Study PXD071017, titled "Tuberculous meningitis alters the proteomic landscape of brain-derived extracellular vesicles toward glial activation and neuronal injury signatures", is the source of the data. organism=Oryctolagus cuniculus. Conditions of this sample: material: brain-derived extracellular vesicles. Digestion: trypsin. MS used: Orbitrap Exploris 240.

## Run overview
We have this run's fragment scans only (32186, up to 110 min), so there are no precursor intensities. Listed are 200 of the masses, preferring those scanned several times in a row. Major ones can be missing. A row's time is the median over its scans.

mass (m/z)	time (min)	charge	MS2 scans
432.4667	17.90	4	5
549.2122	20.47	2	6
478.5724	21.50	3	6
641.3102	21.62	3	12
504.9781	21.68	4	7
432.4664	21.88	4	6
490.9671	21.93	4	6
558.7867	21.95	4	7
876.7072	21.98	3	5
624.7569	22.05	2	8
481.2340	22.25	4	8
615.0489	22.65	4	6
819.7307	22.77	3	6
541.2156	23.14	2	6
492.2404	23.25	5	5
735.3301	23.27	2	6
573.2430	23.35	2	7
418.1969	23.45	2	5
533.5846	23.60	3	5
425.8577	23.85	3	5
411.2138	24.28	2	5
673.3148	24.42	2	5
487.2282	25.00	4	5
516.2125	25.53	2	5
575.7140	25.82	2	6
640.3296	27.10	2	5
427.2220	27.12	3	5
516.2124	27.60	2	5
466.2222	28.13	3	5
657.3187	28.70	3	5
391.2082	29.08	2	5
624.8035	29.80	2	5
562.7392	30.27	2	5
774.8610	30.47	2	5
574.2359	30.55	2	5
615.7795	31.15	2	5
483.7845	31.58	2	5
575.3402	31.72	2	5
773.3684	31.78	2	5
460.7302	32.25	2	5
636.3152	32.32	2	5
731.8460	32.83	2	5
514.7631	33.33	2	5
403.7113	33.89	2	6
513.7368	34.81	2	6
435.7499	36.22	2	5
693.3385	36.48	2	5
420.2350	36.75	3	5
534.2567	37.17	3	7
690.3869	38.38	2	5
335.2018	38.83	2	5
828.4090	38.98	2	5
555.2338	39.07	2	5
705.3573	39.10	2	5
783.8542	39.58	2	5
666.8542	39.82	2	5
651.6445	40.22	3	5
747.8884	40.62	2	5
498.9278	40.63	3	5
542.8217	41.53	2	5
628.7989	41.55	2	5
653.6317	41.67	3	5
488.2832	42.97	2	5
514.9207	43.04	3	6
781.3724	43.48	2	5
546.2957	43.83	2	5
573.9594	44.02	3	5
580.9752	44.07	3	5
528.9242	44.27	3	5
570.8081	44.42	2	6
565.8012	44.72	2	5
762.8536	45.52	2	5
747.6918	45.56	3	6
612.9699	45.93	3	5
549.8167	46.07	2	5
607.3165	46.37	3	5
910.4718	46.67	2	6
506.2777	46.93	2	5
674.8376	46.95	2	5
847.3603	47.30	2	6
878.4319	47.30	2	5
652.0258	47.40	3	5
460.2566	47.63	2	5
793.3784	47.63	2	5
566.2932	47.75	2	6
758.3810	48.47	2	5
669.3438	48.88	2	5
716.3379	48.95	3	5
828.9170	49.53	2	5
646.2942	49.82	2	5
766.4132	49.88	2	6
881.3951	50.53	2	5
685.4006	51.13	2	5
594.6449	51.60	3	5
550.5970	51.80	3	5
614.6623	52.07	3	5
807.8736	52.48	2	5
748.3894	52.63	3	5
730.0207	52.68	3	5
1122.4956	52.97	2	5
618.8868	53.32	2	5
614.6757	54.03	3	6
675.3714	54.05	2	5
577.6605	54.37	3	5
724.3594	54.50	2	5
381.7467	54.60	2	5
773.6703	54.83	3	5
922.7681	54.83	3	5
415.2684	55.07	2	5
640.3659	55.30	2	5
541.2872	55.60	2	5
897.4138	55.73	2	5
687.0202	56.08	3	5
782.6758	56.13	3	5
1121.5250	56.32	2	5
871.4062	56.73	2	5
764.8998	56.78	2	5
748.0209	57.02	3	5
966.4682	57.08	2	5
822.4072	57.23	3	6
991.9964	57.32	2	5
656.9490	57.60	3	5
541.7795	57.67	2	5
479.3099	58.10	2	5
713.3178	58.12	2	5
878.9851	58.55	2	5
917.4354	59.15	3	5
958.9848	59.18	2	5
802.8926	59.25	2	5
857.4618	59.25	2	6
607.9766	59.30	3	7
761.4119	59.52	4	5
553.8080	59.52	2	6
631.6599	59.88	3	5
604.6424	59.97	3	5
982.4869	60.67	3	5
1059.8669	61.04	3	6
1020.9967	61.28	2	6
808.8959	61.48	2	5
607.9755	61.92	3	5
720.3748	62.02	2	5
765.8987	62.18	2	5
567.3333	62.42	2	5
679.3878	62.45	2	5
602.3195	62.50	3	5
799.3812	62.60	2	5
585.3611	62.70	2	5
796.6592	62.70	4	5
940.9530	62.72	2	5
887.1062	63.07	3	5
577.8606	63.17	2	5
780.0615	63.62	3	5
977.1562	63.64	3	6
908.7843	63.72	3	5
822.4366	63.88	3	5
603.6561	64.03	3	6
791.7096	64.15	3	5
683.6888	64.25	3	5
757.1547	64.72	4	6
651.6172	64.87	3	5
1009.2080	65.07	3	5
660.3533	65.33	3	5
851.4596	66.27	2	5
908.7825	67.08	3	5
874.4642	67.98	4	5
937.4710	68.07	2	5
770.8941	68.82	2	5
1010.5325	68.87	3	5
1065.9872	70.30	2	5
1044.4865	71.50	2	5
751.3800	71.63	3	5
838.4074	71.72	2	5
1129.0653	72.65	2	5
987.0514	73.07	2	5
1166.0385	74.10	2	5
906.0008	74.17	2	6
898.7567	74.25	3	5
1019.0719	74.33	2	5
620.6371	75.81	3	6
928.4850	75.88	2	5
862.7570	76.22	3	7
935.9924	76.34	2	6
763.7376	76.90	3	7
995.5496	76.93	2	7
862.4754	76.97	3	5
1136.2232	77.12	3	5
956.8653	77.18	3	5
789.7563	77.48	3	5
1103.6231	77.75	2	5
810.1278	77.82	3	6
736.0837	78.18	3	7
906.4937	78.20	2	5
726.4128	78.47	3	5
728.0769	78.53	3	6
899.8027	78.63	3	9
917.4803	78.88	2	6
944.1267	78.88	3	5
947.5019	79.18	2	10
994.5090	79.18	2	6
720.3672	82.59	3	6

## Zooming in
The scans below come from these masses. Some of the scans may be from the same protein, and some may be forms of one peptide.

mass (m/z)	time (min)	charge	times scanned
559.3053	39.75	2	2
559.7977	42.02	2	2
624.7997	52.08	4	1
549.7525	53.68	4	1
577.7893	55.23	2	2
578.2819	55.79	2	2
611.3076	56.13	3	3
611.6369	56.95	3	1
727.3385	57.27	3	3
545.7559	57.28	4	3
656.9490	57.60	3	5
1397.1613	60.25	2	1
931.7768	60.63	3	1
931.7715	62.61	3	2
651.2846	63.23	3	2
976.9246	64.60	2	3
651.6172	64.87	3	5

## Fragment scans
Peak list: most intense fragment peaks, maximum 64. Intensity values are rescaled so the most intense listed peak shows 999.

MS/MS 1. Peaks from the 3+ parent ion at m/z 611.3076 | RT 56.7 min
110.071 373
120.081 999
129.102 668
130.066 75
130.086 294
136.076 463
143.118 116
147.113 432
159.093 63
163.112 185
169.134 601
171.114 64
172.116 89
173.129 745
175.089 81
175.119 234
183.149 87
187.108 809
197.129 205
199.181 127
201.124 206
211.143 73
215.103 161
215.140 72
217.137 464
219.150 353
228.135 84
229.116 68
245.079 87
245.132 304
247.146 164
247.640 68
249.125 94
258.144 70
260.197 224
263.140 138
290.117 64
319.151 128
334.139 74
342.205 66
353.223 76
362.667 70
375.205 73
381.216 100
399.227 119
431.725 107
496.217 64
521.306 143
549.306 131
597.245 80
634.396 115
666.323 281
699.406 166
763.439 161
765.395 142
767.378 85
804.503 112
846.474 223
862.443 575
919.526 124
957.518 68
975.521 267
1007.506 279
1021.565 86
Peak annotations: {"y1 +K": 147.11, "y2 +L": 260.20, "y5 +NFL": 634.40, "y6 +E": 763.44, "y8 +ED": 1007.51, "b2 +SI": 201.12, "y1-H2O": 129.10, "y1-NH3": 130.09, "a2": 173.13, "internal-NFL": 375.21, "immonium F": 120.08, "immonium Y": 136.08}
Assignment: SIYGEKFEDENFLLK, strong, 90%
Protein: Peptidyl-prolyl cis-trans isomerase A (PPIA, Q9TTC6)

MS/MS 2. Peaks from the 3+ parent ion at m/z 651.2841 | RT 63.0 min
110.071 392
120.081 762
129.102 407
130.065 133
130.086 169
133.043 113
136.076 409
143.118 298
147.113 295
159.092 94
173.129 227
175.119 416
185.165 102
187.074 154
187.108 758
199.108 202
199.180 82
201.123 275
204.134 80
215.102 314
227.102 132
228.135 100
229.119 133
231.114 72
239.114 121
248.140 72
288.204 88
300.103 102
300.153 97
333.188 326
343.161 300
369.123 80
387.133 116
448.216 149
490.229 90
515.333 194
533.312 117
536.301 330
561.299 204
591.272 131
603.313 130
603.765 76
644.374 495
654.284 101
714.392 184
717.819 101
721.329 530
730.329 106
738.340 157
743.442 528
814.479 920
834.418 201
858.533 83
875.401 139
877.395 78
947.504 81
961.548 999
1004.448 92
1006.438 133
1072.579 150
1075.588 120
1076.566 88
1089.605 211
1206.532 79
Peak annotations: {"y1 +K": 147.11, "y2 +G": 204.13, "y6": 591.27, "y7 +F": 738.34, "y8 +H": 875.40, "y9 +E": 1004.45, "y11 +AM": 1206.53, "y11(2+)": 603.77, "y13(2+) +VE": 717.82, "b2 +EG": 187.07, "y1-H2O": 129.10, "y1-NH3": 130.09, "y2-NH3": 187.11, "b3-H2O": 300.10, "b4-H2O": 387.13, "internal-VEA": 300.15, "immonium H": 110.07, "immonium F": 120.08}
Assignment: EGMSIVEAMEHFGSENGK, strong, 90%
Protein: Peptidyl-prolyl cis-trans isomerase A (PPIA, Q9TTC6)
Probable second peptide in the scan: DLKEEDFELLC[Carbamidomethyl]LDGTR (3+, m/z 651.65): y1 175.12, b2 229.12, y3 333.19, y4 448.22, y5 561.30, y6 721.33, b6 730.33, y7 834.42, b7 877.40, y8 947.50, b8 1006.44

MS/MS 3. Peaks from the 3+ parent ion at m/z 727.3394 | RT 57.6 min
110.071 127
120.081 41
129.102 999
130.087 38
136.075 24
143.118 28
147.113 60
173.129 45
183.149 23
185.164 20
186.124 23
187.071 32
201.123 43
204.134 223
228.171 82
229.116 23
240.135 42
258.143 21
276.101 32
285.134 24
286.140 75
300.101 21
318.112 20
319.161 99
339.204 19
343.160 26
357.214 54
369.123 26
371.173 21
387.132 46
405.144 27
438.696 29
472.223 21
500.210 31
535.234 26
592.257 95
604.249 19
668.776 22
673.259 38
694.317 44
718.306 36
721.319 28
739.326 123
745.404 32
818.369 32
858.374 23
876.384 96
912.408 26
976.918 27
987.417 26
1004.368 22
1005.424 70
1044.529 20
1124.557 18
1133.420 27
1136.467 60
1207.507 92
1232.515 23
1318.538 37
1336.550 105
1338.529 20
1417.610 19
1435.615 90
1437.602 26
Peak annotations: {"y1 +K": 147.11, "y2 +G": 204.13, "y3 +N[Deamidated]": 319.16, "y5 +SE": 535.23, "y6 +G": 592.26, "y7 +F": 739.33, "y8 +H": 876.38, "y8(2+)": 438.70, "y9 +E": 1005.42, "y10 +M": 1136.47, "y11 +A": 1207.51, "y11(2+)": 604.25, "y12 +E": 1336.55, "y12(2+)": 668.78, "y13 +V": 1435.62, "y13(2+)": 718.31, "y15(2+) +SI": 818.37, "y17(2+) +GM": 912.41, "y18(2+) +E": 976.92, "y19(3+) +K": 694.32, "b2 +VK": 228.17, "b3 +E": 357.21, "b10": 1044.53, "y1-H2O": 129.10, "y1-NH3": 130.09, "y2-H2O": 186.12, "y7-H2O": 721.32, "y8-H2O": 858.37, "y9-H2O": 987.42, "y12-H2O": 1318.54, "y13-H2O": 1417.61, "b3-H2O": 339.20, "internal-SI-CO": 173.13, "internal-EG": 187.07, "internal-SI": 201.12, "internal-VE": 229.12, "internal-KE-H2O": 240.14, "internal-KE": 258.14, "internal-GMS": 276.10, "internal-HF": 285.13, "internal-EGM-H2O": 300.10, "internal-EGM": 318.11, "internal-EGMS": 405.14, "immonium H": 110.07, "immonium F": 120.08}
Assignment: VKEGMSIVEAMEHFGSEN[Deamidated]GK, very strong, 99%
Protein: Peptidyl-prolyl cis-trans isomerase A (PPIA, Q9TTC6)

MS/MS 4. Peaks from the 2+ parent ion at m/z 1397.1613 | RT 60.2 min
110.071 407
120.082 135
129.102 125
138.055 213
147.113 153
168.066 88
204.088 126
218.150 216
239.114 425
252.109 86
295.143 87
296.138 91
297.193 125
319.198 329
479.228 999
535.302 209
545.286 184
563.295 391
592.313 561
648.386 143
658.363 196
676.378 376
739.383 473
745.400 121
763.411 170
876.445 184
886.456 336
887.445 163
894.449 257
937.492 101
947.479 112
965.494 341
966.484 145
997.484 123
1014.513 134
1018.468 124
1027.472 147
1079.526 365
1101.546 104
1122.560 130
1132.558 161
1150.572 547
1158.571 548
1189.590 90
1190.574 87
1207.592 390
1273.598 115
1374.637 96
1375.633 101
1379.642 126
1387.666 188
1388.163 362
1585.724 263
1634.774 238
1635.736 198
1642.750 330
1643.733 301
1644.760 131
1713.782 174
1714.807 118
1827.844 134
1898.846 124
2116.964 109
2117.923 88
Peak annotations: {"y1 +K": 147.11, "y2 +A": 218.15, "y3 +T": 319.20, "y4 +C[Carbamidomethyl]": 479.23, "y5 +I": 592.31, "y6 +F": 739.38, "y7 +F": 886.46, "y8 +Q": 1014.51, "y9 +S": 1101.55, "y10 +G": 1158.57, "b2 +HT": 239.11, "b3 +G": 296.14, "y1-H2O": 129.10, "y8-NH3": 997.48, "precursor-H2O(2+)": 1388.16, "immonium H": 110.07, "immonium F": 120.08}
Assignment: HTGPGVLSM[Oxidation]ANAGPNTNGSQFFIC[Carbamidomethyl]TAK, weak, 60%; alternatively HTGPGLVSM[Oxidation]ANAGPNTNGSQFFIC[Carbamidomethyl]TAK, very weak, 30%
The peaks leave doubt about the order of one residue pair.
Protein: a variant or close relative of Peptidyl-prolyl cis-trans isomerase A (PPIA, Q9TTC6), if the peptide is right

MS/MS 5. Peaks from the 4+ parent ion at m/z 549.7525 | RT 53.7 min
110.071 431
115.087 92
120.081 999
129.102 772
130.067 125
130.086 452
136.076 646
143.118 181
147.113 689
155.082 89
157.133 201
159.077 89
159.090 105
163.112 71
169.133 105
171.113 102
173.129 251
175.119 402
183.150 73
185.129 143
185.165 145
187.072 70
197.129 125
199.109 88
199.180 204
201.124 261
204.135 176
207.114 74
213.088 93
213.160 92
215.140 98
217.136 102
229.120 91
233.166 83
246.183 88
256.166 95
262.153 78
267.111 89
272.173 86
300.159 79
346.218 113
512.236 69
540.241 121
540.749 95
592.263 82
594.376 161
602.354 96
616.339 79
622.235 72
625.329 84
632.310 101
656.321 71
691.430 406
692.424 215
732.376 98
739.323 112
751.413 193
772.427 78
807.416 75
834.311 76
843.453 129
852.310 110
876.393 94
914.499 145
Peak annotations: {"y1 +K": 147.11, "y2 +G": 204.14, "y6": 592.26, "y7 +F": 739.32, "y8 +H": 876.39, "b6": 632.31, "y1-H2O": 129.10, "y1-NH3": 130.09, "b4-NH3(2+)": 199.11, "internal-VEA": 300.16, "immonium H": 110.07, "immonium F": 120.08}
Assignment: VKEGMSIVEAM[Oxidation]EHFGSEN[Deamidated]GK, weak, 45%; alternatively VKEGM[Oxidation]SIVEAMEHFGSEN[Deamidated]GK, very weak, 5%; alternatively other, weak, 50%
Same sequence; the site is what is uncertain.
Protein: Peptidyl-prolyl cis-trans isomerase A (PPIA, Q9TTC6), if the peptide is right

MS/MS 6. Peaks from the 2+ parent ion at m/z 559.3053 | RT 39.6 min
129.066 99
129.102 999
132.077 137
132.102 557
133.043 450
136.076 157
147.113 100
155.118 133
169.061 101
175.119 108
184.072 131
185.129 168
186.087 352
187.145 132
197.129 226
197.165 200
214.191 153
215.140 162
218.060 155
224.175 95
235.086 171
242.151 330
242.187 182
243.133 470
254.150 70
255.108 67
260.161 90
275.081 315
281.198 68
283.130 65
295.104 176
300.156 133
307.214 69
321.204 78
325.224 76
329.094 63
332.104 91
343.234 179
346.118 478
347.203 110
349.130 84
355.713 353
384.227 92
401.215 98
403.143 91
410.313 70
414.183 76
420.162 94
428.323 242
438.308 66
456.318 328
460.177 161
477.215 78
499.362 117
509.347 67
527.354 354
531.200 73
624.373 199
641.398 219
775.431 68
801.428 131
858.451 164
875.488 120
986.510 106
Peak annotations: {"y1 +L": 132.10, "y2 +Q": 260.16, "y4 +C[Carbamidomethyl]G": 477.22, "b2 +KI": 242.19, "b3 +T": 343.23, "b4 +I": 456.32, "b5 +A": 527.35, "b6 +N": 641.40, "b6(2+)": 321.20, "b7 +C[Carbamidomethyl]": 801.43, "b7(2+)": 401.22, "b8 +G": 858.45, "b9 +Q": 986.51, "y2-H2O": 242.15, "y2-NH3": 243.13, "y3-NH3": 300.16, "b2-H2O": 224.18, "b3-H2O": 325.22, "b4-H2O": 438.31, "b5-H2O": 509.35, "b6-NH3": 624.37, "a2": 214.19, "a4": 428.32, "a5": 499.36, "internal-NC[Carbamidomethyl]G": 332.10, "internal-ANC[Carbamidomethyl]": 346.12, "internal-ANC[Carbamidomethyl]G": 403.14, "immonium C(cam)": 133.04}
Assignment: KITIANC[Carbamidomethyl]GQL, very strong, 99%
Protein: Peptidyl-prolyl cis-trans isomerase A (PPIA, Q9TTC6)

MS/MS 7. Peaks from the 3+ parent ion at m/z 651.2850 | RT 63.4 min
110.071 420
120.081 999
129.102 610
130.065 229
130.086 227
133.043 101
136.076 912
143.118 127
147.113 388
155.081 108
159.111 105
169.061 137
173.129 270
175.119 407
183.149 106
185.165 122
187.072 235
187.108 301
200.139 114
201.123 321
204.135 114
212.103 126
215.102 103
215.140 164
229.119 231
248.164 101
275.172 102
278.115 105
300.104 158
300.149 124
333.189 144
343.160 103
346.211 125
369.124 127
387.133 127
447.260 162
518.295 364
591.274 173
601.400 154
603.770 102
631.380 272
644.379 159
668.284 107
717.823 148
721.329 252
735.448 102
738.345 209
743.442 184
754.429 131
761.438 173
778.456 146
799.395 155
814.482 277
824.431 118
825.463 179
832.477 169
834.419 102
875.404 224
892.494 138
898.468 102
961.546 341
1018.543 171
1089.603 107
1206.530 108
Same precursor as scan 2 and at about the same time. Shared peaks include that scan's y1, y2, y6, y7, y8, y11, y11(2+) and y13(2+).
Peak annotations: {"y1 +K": 147.11, "y2 +G": 204.14, "y6": 591.27, "y7 +F": 738.35, "y8 +H": 875.40, "y11 +AME": 1206.53, "y11(2+)": 603.77, "y12(2+) +E": 668.28, "y13(2+) +V": 717.82, "b2 +EG": 187.07, "y1-H2O": 129.10, "y1-NH3": 130.09, "y2-NH3": 187.11, "b2-H2O": 169.06, "b3-H2O": 300.10, "b4-H2O": 387.13, "immonium H": 110.07, "immonium F": 120.08}
Assignment: EGMSIVEAMEHFGSENGK, strong, 90%
Protein: Peptidyl-prolyl cis-trans isomerase A (PPIA, Q9TTC6)
Probable second peptide in the scan: AKDINQEVYNFLATAGAK (3+, m/z 651.68): b2 200.14, y3 275.17, y4 346.21, y5 447.26, y6 518.30, y7 631.38, b7 799.40, y9 892.49, b8 898.47

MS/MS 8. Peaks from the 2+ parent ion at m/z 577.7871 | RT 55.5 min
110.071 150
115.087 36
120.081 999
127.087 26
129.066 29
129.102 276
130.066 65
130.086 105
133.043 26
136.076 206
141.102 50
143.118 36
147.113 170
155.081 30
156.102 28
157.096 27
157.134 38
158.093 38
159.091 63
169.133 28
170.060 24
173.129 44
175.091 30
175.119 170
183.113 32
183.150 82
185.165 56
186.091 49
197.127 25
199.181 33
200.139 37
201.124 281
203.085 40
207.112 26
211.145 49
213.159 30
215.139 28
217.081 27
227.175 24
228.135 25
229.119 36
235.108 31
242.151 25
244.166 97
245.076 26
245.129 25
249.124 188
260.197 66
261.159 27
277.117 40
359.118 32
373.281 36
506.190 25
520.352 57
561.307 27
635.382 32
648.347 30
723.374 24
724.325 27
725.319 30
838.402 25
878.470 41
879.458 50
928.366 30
Peak annotations: {"y1 +K": 147.11, "y2 +L": 260.20, "y3 +L": 373.28, "y4 +F": 520.35, "y7 +DEN": 878.47, "b2 +FE": 277.12, "y1-H2O": 129.10, "y1-NH3": 130.09, "a2": 249.12, "internal-DEN": 359.12, "internal-DENF": 506.19, "immonium F": 120.08}
Assignment: FEDENFLLK, very strong, 99%
Protein: Peptidyl-prolyl cis-trans isomerase A (PPIA, Q9TTC6)

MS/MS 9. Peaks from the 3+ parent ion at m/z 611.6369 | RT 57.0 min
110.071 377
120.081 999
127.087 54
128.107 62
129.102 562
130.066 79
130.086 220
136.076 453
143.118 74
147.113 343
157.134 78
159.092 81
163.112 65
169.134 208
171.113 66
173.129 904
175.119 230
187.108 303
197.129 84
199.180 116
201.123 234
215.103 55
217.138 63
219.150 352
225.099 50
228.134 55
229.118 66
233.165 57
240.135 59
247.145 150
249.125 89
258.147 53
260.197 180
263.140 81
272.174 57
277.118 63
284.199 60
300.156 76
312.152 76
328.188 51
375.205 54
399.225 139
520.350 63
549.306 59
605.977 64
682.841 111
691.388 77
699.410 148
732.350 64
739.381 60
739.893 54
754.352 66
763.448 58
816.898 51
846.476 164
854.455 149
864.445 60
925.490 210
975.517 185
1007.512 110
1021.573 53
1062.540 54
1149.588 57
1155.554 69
Peak annotations: {"y1 +K": 147.11, "y2 +L": 260.20, "y4 +FL": 520.35, "y9": 1155.55, "y13(2+)": 816.90, "b2 +SI": 201.12, "y1-H2O": 129.10, "y1-NH3": 130.09, "a2": 173.13, "immonium F": 120.08, "immonium Y": 136.08}
Assignment: SIYGEKFEDEN[Deamidated]FLLK, weak, 40%; alternatively other, weak, 60%
Protein: Peptidyl-prolyl cis-trans isomerase A (PPIA, Q9TTC6), if the peptide is right

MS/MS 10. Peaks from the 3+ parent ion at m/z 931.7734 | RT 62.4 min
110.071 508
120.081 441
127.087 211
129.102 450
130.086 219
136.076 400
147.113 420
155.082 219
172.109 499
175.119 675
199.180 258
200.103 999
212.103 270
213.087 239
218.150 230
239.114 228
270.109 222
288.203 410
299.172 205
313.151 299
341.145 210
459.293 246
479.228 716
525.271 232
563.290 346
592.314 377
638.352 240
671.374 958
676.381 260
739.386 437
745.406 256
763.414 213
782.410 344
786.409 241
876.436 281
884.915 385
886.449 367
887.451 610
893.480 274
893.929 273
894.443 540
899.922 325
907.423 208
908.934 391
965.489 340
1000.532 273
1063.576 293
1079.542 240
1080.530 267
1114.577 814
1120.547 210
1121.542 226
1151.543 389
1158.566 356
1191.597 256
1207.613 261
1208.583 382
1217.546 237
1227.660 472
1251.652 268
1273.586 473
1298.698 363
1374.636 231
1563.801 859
Peak annotations: {"y1 +K": 147.11, "y2 +A": 218.15, "y4 +C[Carbamidomethyl]T": 479.23, "y5 +I": 592.31, "y6 +F": 739.39, "y7 +F": 886.45, "y10 +GSQ": 1158.57, "b2 +HT": 239.11, "y1-H2O": 129.10, "y1-NH3": 130.09, "immonium H": 110.07, "immonium F": 120.08}
Assignment: HTGPGVLSM[Oxidation]ANAGPNTNGSQFFIC[Carbamidomethyl]TAK, strong, 90%
Protein: a variant or close relative of Peptidyl-prolyl cis-trans isomerase A (PPIA, Q9TTC6)

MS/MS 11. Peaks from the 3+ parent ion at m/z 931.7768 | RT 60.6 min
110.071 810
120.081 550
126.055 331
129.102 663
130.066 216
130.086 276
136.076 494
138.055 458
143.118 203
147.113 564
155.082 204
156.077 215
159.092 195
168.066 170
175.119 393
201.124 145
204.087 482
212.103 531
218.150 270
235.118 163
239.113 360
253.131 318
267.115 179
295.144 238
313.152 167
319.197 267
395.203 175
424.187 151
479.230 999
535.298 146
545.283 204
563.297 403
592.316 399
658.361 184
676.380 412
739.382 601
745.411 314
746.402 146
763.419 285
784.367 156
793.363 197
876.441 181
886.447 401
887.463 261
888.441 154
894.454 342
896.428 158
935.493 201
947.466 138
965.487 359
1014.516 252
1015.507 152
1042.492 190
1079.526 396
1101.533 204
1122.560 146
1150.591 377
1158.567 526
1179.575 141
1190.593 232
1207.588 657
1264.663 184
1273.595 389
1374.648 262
Same precursor as scan 10, but 2 min earlier. Recurring here: scan 10's b2, y1, y2, y4, y5, y6, y7 and y10.
Peak annotations: {"y1 +K": 147.11, "y2 +A": 218.15, "y3 +T": 319.20, "y4 +C[Carbamidomethyl]": 479.23, "y5 +I": 592.32, "y6 +F": 739.38, "y7 +F": 886.45, "y8 +Q": 1014.52, "y9 +S": 1101.53, "y10 +G": 1158.57, "b2 +HT": 239.11, "b9": 896.43, "y1-H2O": 129.10, "y1-NH3": 130.09, "y2-NH3": 201.12, "y14-NH3(2+)": 784.37, "internal-GPG": 212.10, "internal-PNT": 313.15, "immonium H": 110.07, "immonium F": 120.08}
Assignment: HTGPGVLSM[Oxidation]ANAGPNTNGSQFFIC[Carbamidomethyl]TAK, moderate, 75%; alternatively HTGPGLVSM[Oxidation]ANAGPNTNGSQFFIC[Carbamidomethyl]TAK, very weak, 10%
The peaks leave doubt about the order of one residue pair.
Protein: a variant or close relative of Peptidyl-prolyl cis-trans isomerase A (PPIA, Q9TTC6), if the peptide is right

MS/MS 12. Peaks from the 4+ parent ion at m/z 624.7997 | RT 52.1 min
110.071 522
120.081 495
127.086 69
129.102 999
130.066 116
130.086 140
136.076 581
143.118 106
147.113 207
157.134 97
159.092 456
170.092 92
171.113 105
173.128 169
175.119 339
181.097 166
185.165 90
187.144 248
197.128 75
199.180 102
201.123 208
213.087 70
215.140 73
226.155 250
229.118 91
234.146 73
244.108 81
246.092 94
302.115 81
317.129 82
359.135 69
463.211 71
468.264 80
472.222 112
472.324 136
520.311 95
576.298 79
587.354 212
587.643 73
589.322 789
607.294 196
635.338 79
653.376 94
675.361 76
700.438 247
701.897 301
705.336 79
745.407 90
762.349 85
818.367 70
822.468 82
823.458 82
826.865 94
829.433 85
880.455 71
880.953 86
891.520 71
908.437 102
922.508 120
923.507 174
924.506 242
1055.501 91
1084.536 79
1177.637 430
Against scan 3, the neutral mass is about 316.17 Da heavier. The peaks in common include scan 3's y1. Moved by the same mass, divided by the ion's charge: scan 3's y2 to 520.31 (y5 here), y3 to 635.34 (y6 here), y6 to 908.44 (y9 here), y7 to 1055.50 (y10 here), y11(2+) to 762.35 (y14(2+) here).
Peak annotations: {"y1 +K": 147.11, "y2 +S": 234.15, "y5 +GKT": 520.31, "y6 +N[Deamidated]": 635.34, "y9 +GSE": 908.44, "y10 +F": 1055.50, "y14(2+)": 762.35, "y15(2+) +E": 826.87, "y1-H2O": 129.10, "y1-NH3": 130.09, "immonium H": 110.07, "immonium F": 120.08}
Assignment: VKEGMSIVEAMEHFGSEN[Deamidated]GKTSK, strong, 90%
Protein: Peptidyl-prolyl cis-trans isomerase A (PPIA, Q9TTC6)

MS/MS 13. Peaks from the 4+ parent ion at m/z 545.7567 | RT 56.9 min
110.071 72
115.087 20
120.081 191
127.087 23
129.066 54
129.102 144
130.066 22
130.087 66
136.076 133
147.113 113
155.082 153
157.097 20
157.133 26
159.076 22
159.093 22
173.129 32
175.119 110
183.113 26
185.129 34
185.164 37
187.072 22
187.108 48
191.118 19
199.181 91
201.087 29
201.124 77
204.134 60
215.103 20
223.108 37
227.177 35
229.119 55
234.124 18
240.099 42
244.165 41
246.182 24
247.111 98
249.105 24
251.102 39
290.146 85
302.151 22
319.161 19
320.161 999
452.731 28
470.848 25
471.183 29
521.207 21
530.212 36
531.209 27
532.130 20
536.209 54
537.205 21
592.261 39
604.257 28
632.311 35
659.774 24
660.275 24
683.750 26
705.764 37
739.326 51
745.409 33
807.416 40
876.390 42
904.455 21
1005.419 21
Same neutral mass as scan 3, at another charge. Recurring here: that scan's y1, y2, y3, y6, y7, y8, y9 and y11(2+).
Peak annotations: {"y1 +K": 147.11, "y2 +G": 204.13, "y3 +N[Deamidated]": 319.16, "y6 +GSE": 592.26, "y7 +F": 739.33, "y8 +H": 876.39, "y9 +E": 1005.42, "y11(2+) +AM": 604.26, "b6": 632.31, "y1-H2O": 129.10, "y1-NH3": 130.09, "y2-NH3": 187.11, "y12-H2O(2+)": 659.77, "immonium H": 110.07, "immonium F": 120.08, "y12-H2O(2+) M+1": 660.28}
Assignment: VKEGMSIVEAMEHFGSEN[Deamidated]GK, strong, 90%
Protein: Peptidyl-prolyl cis-trans isomerase A (PPIA, Q9TTC6)

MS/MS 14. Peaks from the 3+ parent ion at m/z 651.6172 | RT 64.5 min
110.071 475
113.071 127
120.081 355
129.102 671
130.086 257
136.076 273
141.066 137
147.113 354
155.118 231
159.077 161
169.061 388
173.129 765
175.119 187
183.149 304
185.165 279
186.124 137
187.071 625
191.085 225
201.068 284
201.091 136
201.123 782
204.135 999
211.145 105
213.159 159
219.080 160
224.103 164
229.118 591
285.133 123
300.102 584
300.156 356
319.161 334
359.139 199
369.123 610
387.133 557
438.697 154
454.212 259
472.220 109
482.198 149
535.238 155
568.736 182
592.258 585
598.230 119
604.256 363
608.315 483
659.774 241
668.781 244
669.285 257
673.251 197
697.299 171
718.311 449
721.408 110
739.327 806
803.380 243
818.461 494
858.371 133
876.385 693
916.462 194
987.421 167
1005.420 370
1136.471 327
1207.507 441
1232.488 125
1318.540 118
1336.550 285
Against scan 7, the neutral mass is about 1.00 Da heavier. Recurring here: that scan's b2, y1 and y2. Shifted by that mass, divided by the ion's charge: that scan's y6 to 592.26, y7 to 739.33, y8 to 876.39, y11 to 1207.51, y11(2+) to 604.26.
Peak annotations: {"y1 +K": 147.11, "y2 +G": 204.14, "y3 +N[Deamidated]": 319.16, "y5 +SE": 535.24, "y6 +G": 592.26, "y7 +F": 739.33, "y8 +H": 876.39, "y8(2+)": 438.70, "y9 +E": 1005.42, "y10 +M": 1136.47, "y10(2+)": 568.74, "y11 +A": 1207.51, "y11(2+)": 604.26, "y12 +E": 1336.55, "y12(2+)": 668.78, "y13(2+) +V": 718.31, "b2 +EG": 187.07, "y1-H2O": 129.10, "y1-NH3": 130.09, "y2-H2O": 186.12, "y8-H2O": 858.37, "y9-H2O": 987.42, "y12-H2O": 1318.54, "y12-H2O(2+)": 659.77, "b2-H2O": 169.06, "b3-H2O": 300.10, "b4-H2O": 387.13, "a2": 159.08, "internal-SI-CO": 173.13, "internal-IV-CO": 185.17, "internal-MS-CO": 191.09, "internal-MS-H2O": 201.07, "internal-SI": 201.12, "internal-IV": 213.16, "internal-MS": 219.08, "internal-VE": 229.12, "internal-HF": 285.13, "internal-VEA": 300.16, "immonium H": 110.07, "immonium F": 120.08, "y12(2+) M+1": 669.29}
Assignment: EGMSIVEAMEHFGSEN[Deamidated]GK, very strong, 99%
Protein: Peptidyl-prolyl cis-trans isomerase A (PPIA, Q9TTC6)

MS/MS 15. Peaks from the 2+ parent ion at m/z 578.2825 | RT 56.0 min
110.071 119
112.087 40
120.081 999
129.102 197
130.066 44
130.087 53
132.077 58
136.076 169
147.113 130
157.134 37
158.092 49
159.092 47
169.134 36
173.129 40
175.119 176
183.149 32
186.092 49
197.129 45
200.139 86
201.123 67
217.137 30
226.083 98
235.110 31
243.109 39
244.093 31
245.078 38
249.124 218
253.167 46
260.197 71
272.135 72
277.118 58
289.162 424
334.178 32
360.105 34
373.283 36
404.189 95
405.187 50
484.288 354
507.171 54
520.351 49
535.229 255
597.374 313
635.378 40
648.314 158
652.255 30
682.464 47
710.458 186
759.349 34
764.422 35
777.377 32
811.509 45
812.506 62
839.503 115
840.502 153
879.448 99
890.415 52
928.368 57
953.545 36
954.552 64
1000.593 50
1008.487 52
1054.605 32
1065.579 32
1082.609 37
Against scan 8, the neutral mass is about 0.99 Da heavier. Recurring here: that scan's b2, y1, y2, y3 and y4. Moved by the same mass: scan 8's y7 to 879.45.
Peak annotations: {"y1 +K": 147.11, "y2 +L": 260.20, "y3 +L": 373.28, "y4 +F": 520.35, "y5 +N[Deamidated]": 635.38, "y6 +E": 764.42, "y7 +D": 879.45, "y8 +E": 1008.49, "b2 +FE": 277.12, "y1-H2O": 129.10, "y1-NH3": 130.09, "a2": 249.12, "internal-DEN[Deamidated]": 360.11, "internal-DEN[Deamidated]F": 507.17, "immonium F": 120.08}
Assignment: FEDEN[Deamidated]FLLK, very strong, 99%
Protein: Peptidyl-prolyl cis-trans isomerase A (PPIA, Q9TTC6)

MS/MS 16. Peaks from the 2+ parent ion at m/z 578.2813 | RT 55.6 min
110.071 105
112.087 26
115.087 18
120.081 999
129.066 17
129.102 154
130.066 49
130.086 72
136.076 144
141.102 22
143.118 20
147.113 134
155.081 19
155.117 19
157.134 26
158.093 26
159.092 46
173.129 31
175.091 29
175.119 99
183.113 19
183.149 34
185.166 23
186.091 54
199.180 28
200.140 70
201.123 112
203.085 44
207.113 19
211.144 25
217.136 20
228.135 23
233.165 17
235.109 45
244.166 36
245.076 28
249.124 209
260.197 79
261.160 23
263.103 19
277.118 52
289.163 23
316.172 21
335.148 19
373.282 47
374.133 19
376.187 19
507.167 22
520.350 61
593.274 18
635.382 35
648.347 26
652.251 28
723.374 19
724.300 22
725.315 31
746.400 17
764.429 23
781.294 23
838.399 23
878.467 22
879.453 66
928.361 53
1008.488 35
Same precursor as scan 15 and at about the same time. The peaks in common include that scan's b2, y1, y2, y3, y4, y5, y7 and y8.
Peak annotations: {"y1 +K": 147.11, "y2 +L": 260.20, "y3 +L": 373.28, "y4 +F": 520.35, "y5 +N[Deamidated]": 635.38, "y7 +DE": 879.45, "y8 +E": 1008.49, "b2 +FE": 277.12, "y1-H2O": 129.10, "y1-NH3": 130.09, "b3-H2O": 374.13, "a2": 249.12, "internal-FL-CO": 233.17, "internal-N[Deamidated]F-CO": 235.11, "internal-ED": 245.08, "internal-FL": 261.16, "internal-N[Deamidated]F": 263.10, "internal-N[Deamidated]FL": 376.19, "immonium F": 120.08}
Assignment: FEDEN[Deamidated]FLLK, very strong, 99%
Protein: Peptidyl-prolyl cis-trans isomerase A (PPIA, Q9TTC6)

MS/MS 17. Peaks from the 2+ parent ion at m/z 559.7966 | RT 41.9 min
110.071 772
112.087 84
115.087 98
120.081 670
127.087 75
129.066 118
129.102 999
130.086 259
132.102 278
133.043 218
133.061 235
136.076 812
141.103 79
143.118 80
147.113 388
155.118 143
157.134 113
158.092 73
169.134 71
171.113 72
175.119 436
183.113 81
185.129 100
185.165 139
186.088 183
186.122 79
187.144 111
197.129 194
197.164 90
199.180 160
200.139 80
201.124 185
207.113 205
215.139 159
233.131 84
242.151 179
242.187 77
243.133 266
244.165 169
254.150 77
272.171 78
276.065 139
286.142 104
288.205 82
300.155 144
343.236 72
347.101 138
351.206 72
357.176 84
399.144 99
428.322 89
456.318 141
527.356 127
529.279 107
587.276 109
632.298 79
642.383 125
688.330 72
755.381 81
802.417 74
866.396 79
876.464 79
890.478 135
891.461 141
Relative to scan 6, the neutral mass is about 0.98 Da heavier. Shared peaks include that scan's b2, b3, b4, b5 and y1. Moved by the same mass: scan 6's b6 to 642.38, b7 to 802.42.
Peak annotations: {"y1 +L": 132.10, "b2 +KI": 242.19, "b3 +T": 343.24, "b4 +I": 456.32, "b5 +A": 527.36, "b6 +N[Deamidated]": 642.38, "b7 +C[Carbamidomethyl]": 802.42, "y2-H2O": 242.15, "y2-NH3": 243.13, "y3-NH3": 300.16, "a4": 428.32, "immonium C(cam)": 133.04}
Assignment: KITIAN[Deamidated]C[Carbamidomethyl]GQL, strong, 90%
Protein: Peptidyl-prolyl cis-trans isomerase A (PPIA, Q9TTC6)

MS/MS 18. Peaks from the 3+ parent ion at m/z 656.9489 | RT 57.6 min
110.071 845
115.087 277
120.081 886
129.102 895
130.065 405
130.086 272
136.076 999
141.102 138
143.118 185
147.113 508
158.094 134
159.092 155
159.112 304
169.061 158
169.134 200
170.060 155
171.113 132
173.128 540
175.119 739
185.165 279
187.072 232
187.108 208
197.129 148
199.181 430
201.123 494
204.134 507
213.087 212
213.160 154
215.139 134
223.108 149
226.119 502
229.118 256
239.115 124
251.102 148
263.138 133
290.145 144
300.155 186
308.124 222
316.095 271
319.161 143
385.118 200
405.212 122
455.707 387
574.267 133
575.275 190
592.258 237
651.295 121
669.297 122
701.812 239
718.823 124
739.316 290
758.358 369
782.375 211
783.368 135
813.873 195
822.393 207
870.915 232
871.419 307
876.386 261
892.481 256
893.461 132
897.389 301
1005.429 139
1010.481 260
Compared with scan 14, this peptide measures about 16.00 Da heavier. Shared peaks include scan 14's b2, y1, y2, y3, y6, y8 and y9.
Peak annotations: {"y1 +K": 147.11, "y2 +G": 204.13, "y3 +N[Deamidated]": 319.16, "y6 +GSE": 592.26, "y8 +HF": 876.39, "y9 +E": 1005.43, "b2 +EG": 187.07, "y1-H2O": 129.10, "y1-NH3": 130.09, "y2-NH3": 187.11, "b2-H2O": 169.06, "b3-H2O": 316.10, "internal-VEA": 300.16, "immonium H": 110.07, "immonium F": 120.08}
Assignment: EGM[Oxidation]SIVEAMEHFGSEN[Deamidated]GK, moderate, 65%; alternatively EGMSIVEAM[Oxidation]EHFGSEN[Deamidated]GK, very weak, 25%
Same sequence; the site is what is uncertain.
Protein: Peptidyl-prolyl cis-trans isomerase A (PPIA, Q9TTC6)

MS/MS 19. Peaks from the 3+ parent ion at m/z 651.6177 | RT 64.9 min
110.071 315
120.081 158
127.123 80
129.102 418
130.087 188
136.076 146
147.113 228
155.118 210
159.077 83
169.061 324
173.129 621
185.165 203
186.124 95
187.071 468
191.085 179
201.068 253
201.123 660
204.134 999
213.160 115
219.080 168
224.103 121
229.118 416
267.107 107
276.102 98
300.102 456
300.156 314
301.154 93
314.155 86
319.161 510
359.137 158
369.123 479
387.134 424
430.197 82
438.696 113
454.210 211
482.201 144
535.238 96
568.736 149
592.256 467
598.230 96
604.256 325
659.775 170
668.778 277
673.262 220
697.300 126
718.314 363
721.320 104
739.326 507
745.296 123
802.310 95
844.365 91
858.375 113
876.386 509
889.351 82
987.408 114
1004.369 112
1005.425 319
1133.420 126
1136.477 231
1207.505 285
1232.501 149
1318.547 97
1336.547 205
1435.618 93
The same precursor as scan 14 and at about the same time. Shared peaks include that scan's y9, y10, y10(2+), y11, y11(2+), y12, y12(2+) and y13(2+).
Peak annotations: {"y1 +K": 147.11, "y2 +G": 204.13, "y3 +N[Deamidated]": 319.16, "y5 +SE": 535.24, "y6 +G": 592.26, "y7 +F": 739.33, "y8 +H": 876.39, "y8(2+)": 438.70, "y9 +E": 1005.43, "y10 +M": 1136.48, "y10(2+)": 568.74, "y11 +A": 1207.51, "y11(2+)": 604.26, "y12 +E": 1336.55, "y12(2+)": 668.78, "y13 +V": 1435.62, "y13(2+)": 718.31, "b2 +EG": 187.07, "y1-H2O": 129.10, "y1-NH3": 130.09, "y2-H2O": 186.12, "y4-H2O": 430.20, "y7-H2O": 721.32, "y8-H2O": 858.38, "y9-H2O": 987.41, "y12-H2O": 1318.55, "y12-H2O(2+)": 659.78, "b2-H2O": 169.06, "b3-H2O": 300.10, "b4-H2O": 387.13, "a2": 159.08, "internal-SI-CO": 173.13, "internal-IV-CO": 185.17, "internal-MS-CO": 191.09, "internal-MS-H2O": 201.07, "internal-SI": 201.12, "internal-IV": 213.16, "internal-MS": 219.08, "internal-VE": 229.12, "internal-EH": 267.11, "internal-GMS": 276.10, "internal-VEA": 300.16, "immonium H": 110.07, "immonium F": 120.08}
Assignment: EGMSIVEAMEHFGSEN[Deamidated]GK, very strong, 99%
Protein: Peptidyl-prolyl cis-trans isomerase A (PPIA, Q9TTC6)

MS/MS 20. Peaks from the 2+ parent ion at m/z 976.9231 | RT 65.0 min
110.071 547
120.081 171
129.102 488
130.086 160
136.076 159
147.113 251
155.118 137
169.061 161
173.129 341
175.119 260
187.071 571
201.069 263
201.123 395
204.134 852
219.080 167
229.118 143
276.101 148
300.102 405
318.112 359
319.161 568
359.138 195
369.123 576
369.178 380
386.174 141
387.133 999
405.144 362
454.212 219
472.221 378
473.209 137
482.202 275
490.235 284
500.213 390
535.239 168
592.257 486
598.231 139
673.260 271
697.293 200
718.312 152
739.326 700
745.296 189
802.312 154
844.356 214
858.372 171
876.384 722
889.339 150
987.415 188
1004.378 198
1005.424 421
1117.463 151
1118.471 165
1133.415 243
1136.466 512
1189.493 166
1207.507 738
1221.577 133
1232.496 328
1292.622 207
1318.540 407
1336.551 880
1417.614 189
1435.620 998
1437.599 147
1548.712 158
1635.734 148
Same neutral mass as scan 19, in a different charge state and at about the same time. The peaks in common include that scan's y7, y8, y9, y10, y11, y12, y13 and y13(2+).
Peak annotations: {"y1 +K": 147.11, "y2 +G": 204.13, "y3 +N[Deamidated]": 319.16, "y5 +SE": 535.24, "y6 +G": 592.26, "y7 +F": 739.33, "y8 +H": 876.38, "y9 +E": 1005.42, "y10 +M": 1136.47, "y11 +A": 1207.51, "y12 +E": 1336.55, "y13 +V": 1435.62, "y13(2+)": 718.31, "y14 +I": 1548.71, "y15 +S": 1635.73, "b2 +EG": 187.07, "b3 +M": 318.11, "b4 +S": 405.14, "y1-H2O": 129.10, "y1-NH3": 130.09, "y8-H2O": 858.37, "y9-H2O": 987.42, "y11-H2O": 1189.49, "y12-H2O": 1318.54, "y13-H2O": 1417.61, "b2-H2O": 169.06, "b3-H2O": 300.10, "b4-H2O": 387.13, "b5-H2O": 500.21, "internal-SI-CO": 173.13, "internal-MS-H2O": 201.07, "internal-SI": 201.12, "internal-MS": 219.08, "internal-VE": 229.12, "internal-GMS": 276.10, "immonium H": 110.07, "immonium F": 120.08}
Assignment: EGMSIVEAMEHFGSEN[Deamidated]GK, very strong, 99%
Protein: Peptidyl-prolyl cis-trans isomerase A (PPIA, Q9TTC6)

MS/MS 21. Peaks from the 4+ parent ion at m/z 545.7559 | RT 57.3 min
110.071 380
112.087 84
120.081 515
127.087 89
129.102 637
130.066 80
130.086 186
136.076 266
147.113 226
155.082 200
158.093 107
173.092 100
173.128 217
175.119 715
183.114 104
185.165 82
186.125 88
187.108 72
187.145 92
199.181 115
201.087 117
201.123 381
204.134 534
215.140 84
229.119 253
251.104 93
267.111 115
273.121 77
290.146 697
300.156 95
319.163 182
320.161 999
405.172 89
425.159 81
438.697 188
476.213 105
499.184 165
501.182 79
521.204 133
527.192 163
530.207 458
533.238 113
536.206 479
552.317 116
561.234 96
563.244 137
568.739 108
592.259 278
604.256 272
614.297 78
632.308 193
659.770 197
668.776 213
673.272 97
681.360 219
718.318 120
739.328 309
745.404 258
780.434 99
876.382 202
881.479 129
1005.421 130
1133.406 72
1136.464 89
The same neutral mass as scan 3, at another charge and at about the same time. The peaks in common include scan 3's y7, y8, y8(2+), y9, y10, y11(2+), y12(2+) and y13(2+).
Peak annotations: {"y1 +K": 147.11, "y2 +G": 204.13, "y3 +N[Deamidated]": 319.16, "y6 +GSE": 592.26, "y7 +F": 739.33, "y8 +H": 876.38, "y8(2+)": 438.70, "y9 +E": 1005.42, "y10 +M": 1136.46, "y10(2+)": 568.74, "y11(2+) +A": 604.26, "y12(2+) +E": 668.78, "y13(2+) +V": 718.32, "b6": 632.31, "y1-H2O": 129.10, "y1-NH3": 130.09, "y2-H2O": 186.13, "y2-NH3": 187.11, "y12-H2O(2+)": 659.77, "b6-H2O": 614.30, "internal-VEA": 300.16, "immonium H": 110.07, "immonium F": 120.08}
Assignment: VKEGMSIVEAMEHFGSEN[Deamidated]GK, very strong, 98%
Protein: Peptidyl-prolyl cis-trans isomerase A (PPIA, Q9TTC6)

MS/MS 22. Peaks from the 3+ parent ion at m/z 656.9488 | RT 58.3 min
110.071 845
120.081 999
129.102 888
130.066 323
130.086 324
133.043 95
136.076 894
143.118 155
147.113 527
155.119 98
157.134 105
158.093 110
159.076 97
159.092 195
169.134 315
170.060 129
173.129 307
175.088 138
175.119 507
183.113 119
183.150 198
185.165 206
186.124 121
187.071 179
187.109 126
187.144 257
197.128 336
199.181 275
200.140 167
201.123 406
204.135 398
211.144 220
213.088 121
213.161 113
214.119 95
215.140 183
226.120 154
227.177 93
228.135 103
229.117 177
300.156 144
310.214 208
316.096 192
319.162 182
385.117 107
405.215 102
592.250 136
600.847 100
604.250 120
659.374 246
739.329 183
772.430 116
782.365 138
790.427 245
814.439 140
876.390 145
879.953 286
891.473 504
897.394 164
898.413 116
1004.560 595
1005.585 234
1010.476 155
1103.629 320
Compared with scan 20, the neutral mass is about 15.99 Da heavier. Shared peaks include that scan's b2, y1, y2, y3, y6, y7 and y8.
Peak annotations: {"y1 +K": 147.11, "y2 +G": 204.14, "y3 +N[Deamidated]": 319.16, "y6 +GSE": 592.25, "y7 +F": 739.33, "y8 +H": 876.39, "y11(2+) +AME": 604.25, "b2 +EG": 187.07, "y1-H2O": 129.10, "y1-NH3": 130.09, "y2-H2O": 186.12, "y2-NH3": 187.11, "b3-H2O": 316.10, "a2": 159.08, "internal-VEA": 300.16, "immonium H": 110.07, "immonium F": 120.08}
Assignment: EGM[Oxidation]SIVEAMEHFGSEN[Deamidated]GK, strong, 85%; alternatively other, very weak, 15%
Protein: Peptidyl-prolyl cis-trans isomerase A (PPIA, Q9TTC6)

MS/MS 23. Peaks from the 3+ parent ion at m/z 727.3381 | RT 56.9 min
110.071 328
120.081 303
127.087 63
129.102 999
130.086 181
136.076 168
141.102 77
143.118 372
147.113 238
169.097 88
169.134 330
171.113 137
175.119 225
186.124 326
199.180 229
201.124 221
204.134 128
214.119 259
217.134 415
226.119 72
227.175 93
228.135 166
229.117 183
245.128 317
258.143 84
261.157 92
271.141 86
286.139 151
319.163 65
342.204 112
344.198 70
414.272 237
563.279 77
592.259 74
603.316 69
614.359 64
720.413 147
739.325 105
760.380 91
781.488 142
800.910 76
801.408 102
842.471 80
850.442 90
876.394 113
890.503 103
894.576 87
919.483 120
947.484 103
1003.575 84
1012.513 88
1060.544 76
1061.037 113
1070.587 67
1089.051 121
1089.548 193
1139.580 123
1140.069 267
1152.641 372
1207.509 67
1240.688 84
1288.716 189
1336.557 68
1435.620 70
Same neutral mass as scan 21, at another charge and at about the same time. The peaks in common include scan 21's y1, y2, y3, y6, y7 and y8.
Peak annotations: {"y1 +K": 147.11, "y2 +G": 204.13, "y3 +N[Deamidated]": 319.16, "y6 +GSE": 592.26, "y7 +F": 739.33, "y8 +H": 876.39, "y11 +AME": 1207.51, "y12 +E": 1336.56, "y13 +V": 1435.62, "y1-H2O": 129.10, "y1-NH3": 130.09, "y2-H2O": 186.12, "immonium H": 110.07, "immonium F": 120.08}
Assignment: VKEGMSIVEAMEHFGSEN[Deamidated]GK, strong, 90%
Protein: Peptidyl-prolyl cis-trans isomerase A (PPIA, Q9TTC6)

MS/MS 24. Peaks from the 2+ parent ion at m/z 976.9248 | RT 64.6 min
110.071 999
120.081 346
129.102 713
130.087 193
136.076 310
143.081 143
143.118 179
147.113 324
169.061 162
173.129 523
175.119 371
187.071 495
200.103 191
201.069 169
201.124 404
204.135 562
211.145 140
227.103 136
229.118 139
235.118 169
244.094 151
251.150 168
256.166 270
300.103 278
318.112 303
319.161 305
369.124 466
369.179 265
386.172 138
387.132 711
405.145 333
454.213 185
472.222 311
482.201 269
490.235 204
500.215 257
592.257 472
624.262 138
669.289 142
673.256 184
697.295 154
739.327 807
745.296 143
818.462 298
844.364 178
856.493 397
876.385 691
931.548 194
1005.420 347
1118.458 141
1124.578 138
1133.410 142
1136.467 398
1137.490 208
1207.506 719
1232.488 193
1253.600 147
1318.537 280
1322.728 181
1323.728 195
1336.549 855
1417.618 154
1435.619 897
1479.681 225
Same precursor as scan 20 and at about the same time. Recurring here: that scan's y6, y7, y8, y9, y10, y11, y12 and y13.
Peak annotations: {"y1 +K": 147.11, "y2 +G": 204.14, "y3 +N[Deamidated]": 319.16, "y6 +GSE": 592.26, "y7 +F": 739.33, "y8 +H": 876.39, "y9 +E": 1005.42, "y10 +M": 1136.47, "y11 +A": 1207.51, "y12 +E": 1336.55, "y13 +V": 1435.62, "b2 +EG": 187.07, "b3 +M": 318.11, "b4 +S": 405.15, "y1-H2O": 129.10, "y1-NH3": 130.09, "y10-H2O": 1118.46, "y12-H2O": 1318.54, "y13-H2O": 1417.62, "b2-H2O": 169.06, "b3-H2O": 300.10, "b4-H2O": 387.13, "b5-H2O": 500.22, "internal-SI-CO": 173.13, "internal-SI": 201.12, "internal-VE": 229.12, "immonium H": 110.07, "immonium F": 120.08}
Assignment: EGMSIVEAMEHFGSEN[Deamidated]GK, very strong, 99%
Protein: Peptidyl-prolyl cis-trans isomerase A (PPIA, Q9TTC6)

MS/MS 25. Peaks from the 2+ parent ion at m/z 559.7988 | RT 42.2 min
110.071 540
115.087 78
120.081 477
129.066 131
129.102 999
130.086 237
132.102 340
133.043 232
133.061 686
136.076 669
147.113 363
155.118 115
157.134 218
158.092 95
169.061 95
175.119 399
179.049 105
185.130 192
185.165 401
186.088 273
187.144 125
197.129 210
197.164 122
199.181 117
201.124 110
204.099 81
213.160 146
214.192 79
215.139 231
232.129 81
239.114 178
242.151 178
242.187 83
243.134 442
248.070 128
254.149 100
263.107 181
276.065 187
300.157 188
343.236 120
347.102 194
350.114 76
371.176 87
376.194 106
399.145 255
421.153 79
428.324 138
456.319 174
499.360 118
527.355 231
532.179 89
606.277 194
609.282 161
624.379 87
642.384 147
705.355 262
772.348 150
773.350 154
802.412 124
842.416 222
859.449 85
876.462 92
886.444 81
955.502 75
Same precursor as scan 17 and at about the same time. Recurring here: that scan's b2, b3, b4, b5, b6, b7 and y1.
Peak annotations: {"y1 +L": 132.10, "b2 +KI": 242.19, "b3 +T": 343.24, "b4 +I": 456.32, "b5 +A": 527.36, "b6 +N[Deamidated]": 642.38, "b7 +C[Carbamidomethyl]": 802.41, "y2-H2O": 242.15, "y2-NH3": 243.13, "y3-NH3": 300.16, "b6-H2O": 624.38, "b8-NH3": 842.42, "a2": 214.19, "a4": 428.32, "a5": 499.36, "immonium C(cam)": 133.04}
Assignment: KITIAN[Deamidated]C[Carbamidomethyl]GQL, very strong, 99%
Protein: Peptidyl-prolyl cis-trans isomerase A (PPIA, Q9TTC6)

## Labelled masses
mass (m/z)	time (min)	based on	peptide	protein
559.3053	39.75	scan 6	KITIANC[Carbamidomethyl]GQL	PPIA
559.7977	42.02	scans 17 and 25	KITIAN[Deamidated]C[Carbamidomethyl]GQL	PPIA
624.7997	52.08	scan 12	VKEGMSIVEAMEHFGSEN[Deamidated]GKTSK	PPIA
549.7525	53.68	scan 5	VKEGMSIVEAM[Oxidation]EHFGSEN[Deamidated]GK (only a guess)	PPIA, if the peptide is right
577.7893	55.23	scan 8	FEDENFLLK	PPIA
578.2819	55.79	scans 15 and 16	FEDEN[Deamidated]FLLK	PPIA
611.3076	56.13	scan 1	SIYGEKFEDENFLLK	PPIA
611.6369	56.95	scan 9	SIYGEKFEDEN[Deamidated]FLLK (only a guess)	PPIA, if the peptide is right
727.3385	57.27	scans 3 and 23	VKEGMSIVEAMEHFGSEN[Deamidated]GK	PPIA
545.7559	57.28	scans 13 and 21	VKEGMSIVEAMEHFGSEN[Deamidated]GK	PPIA
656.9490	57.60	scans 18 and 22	EGM[Oxidation]SIVEAMEHFGSEN[Deamidated]GK	PPIA
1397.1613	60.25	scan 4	HTGPGVLSM[Oxidation]ANAGPNTNGSQFFIC[Carbamidomethyl]TAK (uncertain)	a variant or close relative of PPIA, if the peptide is right
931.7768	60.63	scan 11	HTGPGVLSM[Oxidation]ANAGPNTNGSQFFIC[Carbamidomethyl]TAK (uncertain)	a variant or close relative of PPIA, if the peptide is right
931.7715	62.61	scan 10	HTGPGVLSM[Oxidation]ANAGPNTNGSQFFIC[Carbamidomethyl]TAK	a variant or close relative of PPIA
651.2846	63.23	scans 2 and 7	EGMSIVEAMEHFGSENGK	PPIA
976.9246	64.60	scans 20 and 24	EGMSIVEAMEHFGSEN[Deamidated]GK	PPIA
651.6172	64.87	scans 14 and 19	EGMSIVEAMEHFGSEN[Deamidated]GK	PPIA

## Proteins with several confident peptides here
- Scans 1, 2, 3, 6, 7, 8, 10, 12, 13, 14, 15, 16, 17, 18, 19, 20, 21, 22, 23, 24 and 25: 7 peptides of Peptidyl-prolyl cis-trans isomerase A (PPIA, Q9TTC6) or of its close relatives. Scans 4, 5, 9 and 11 may belong here too.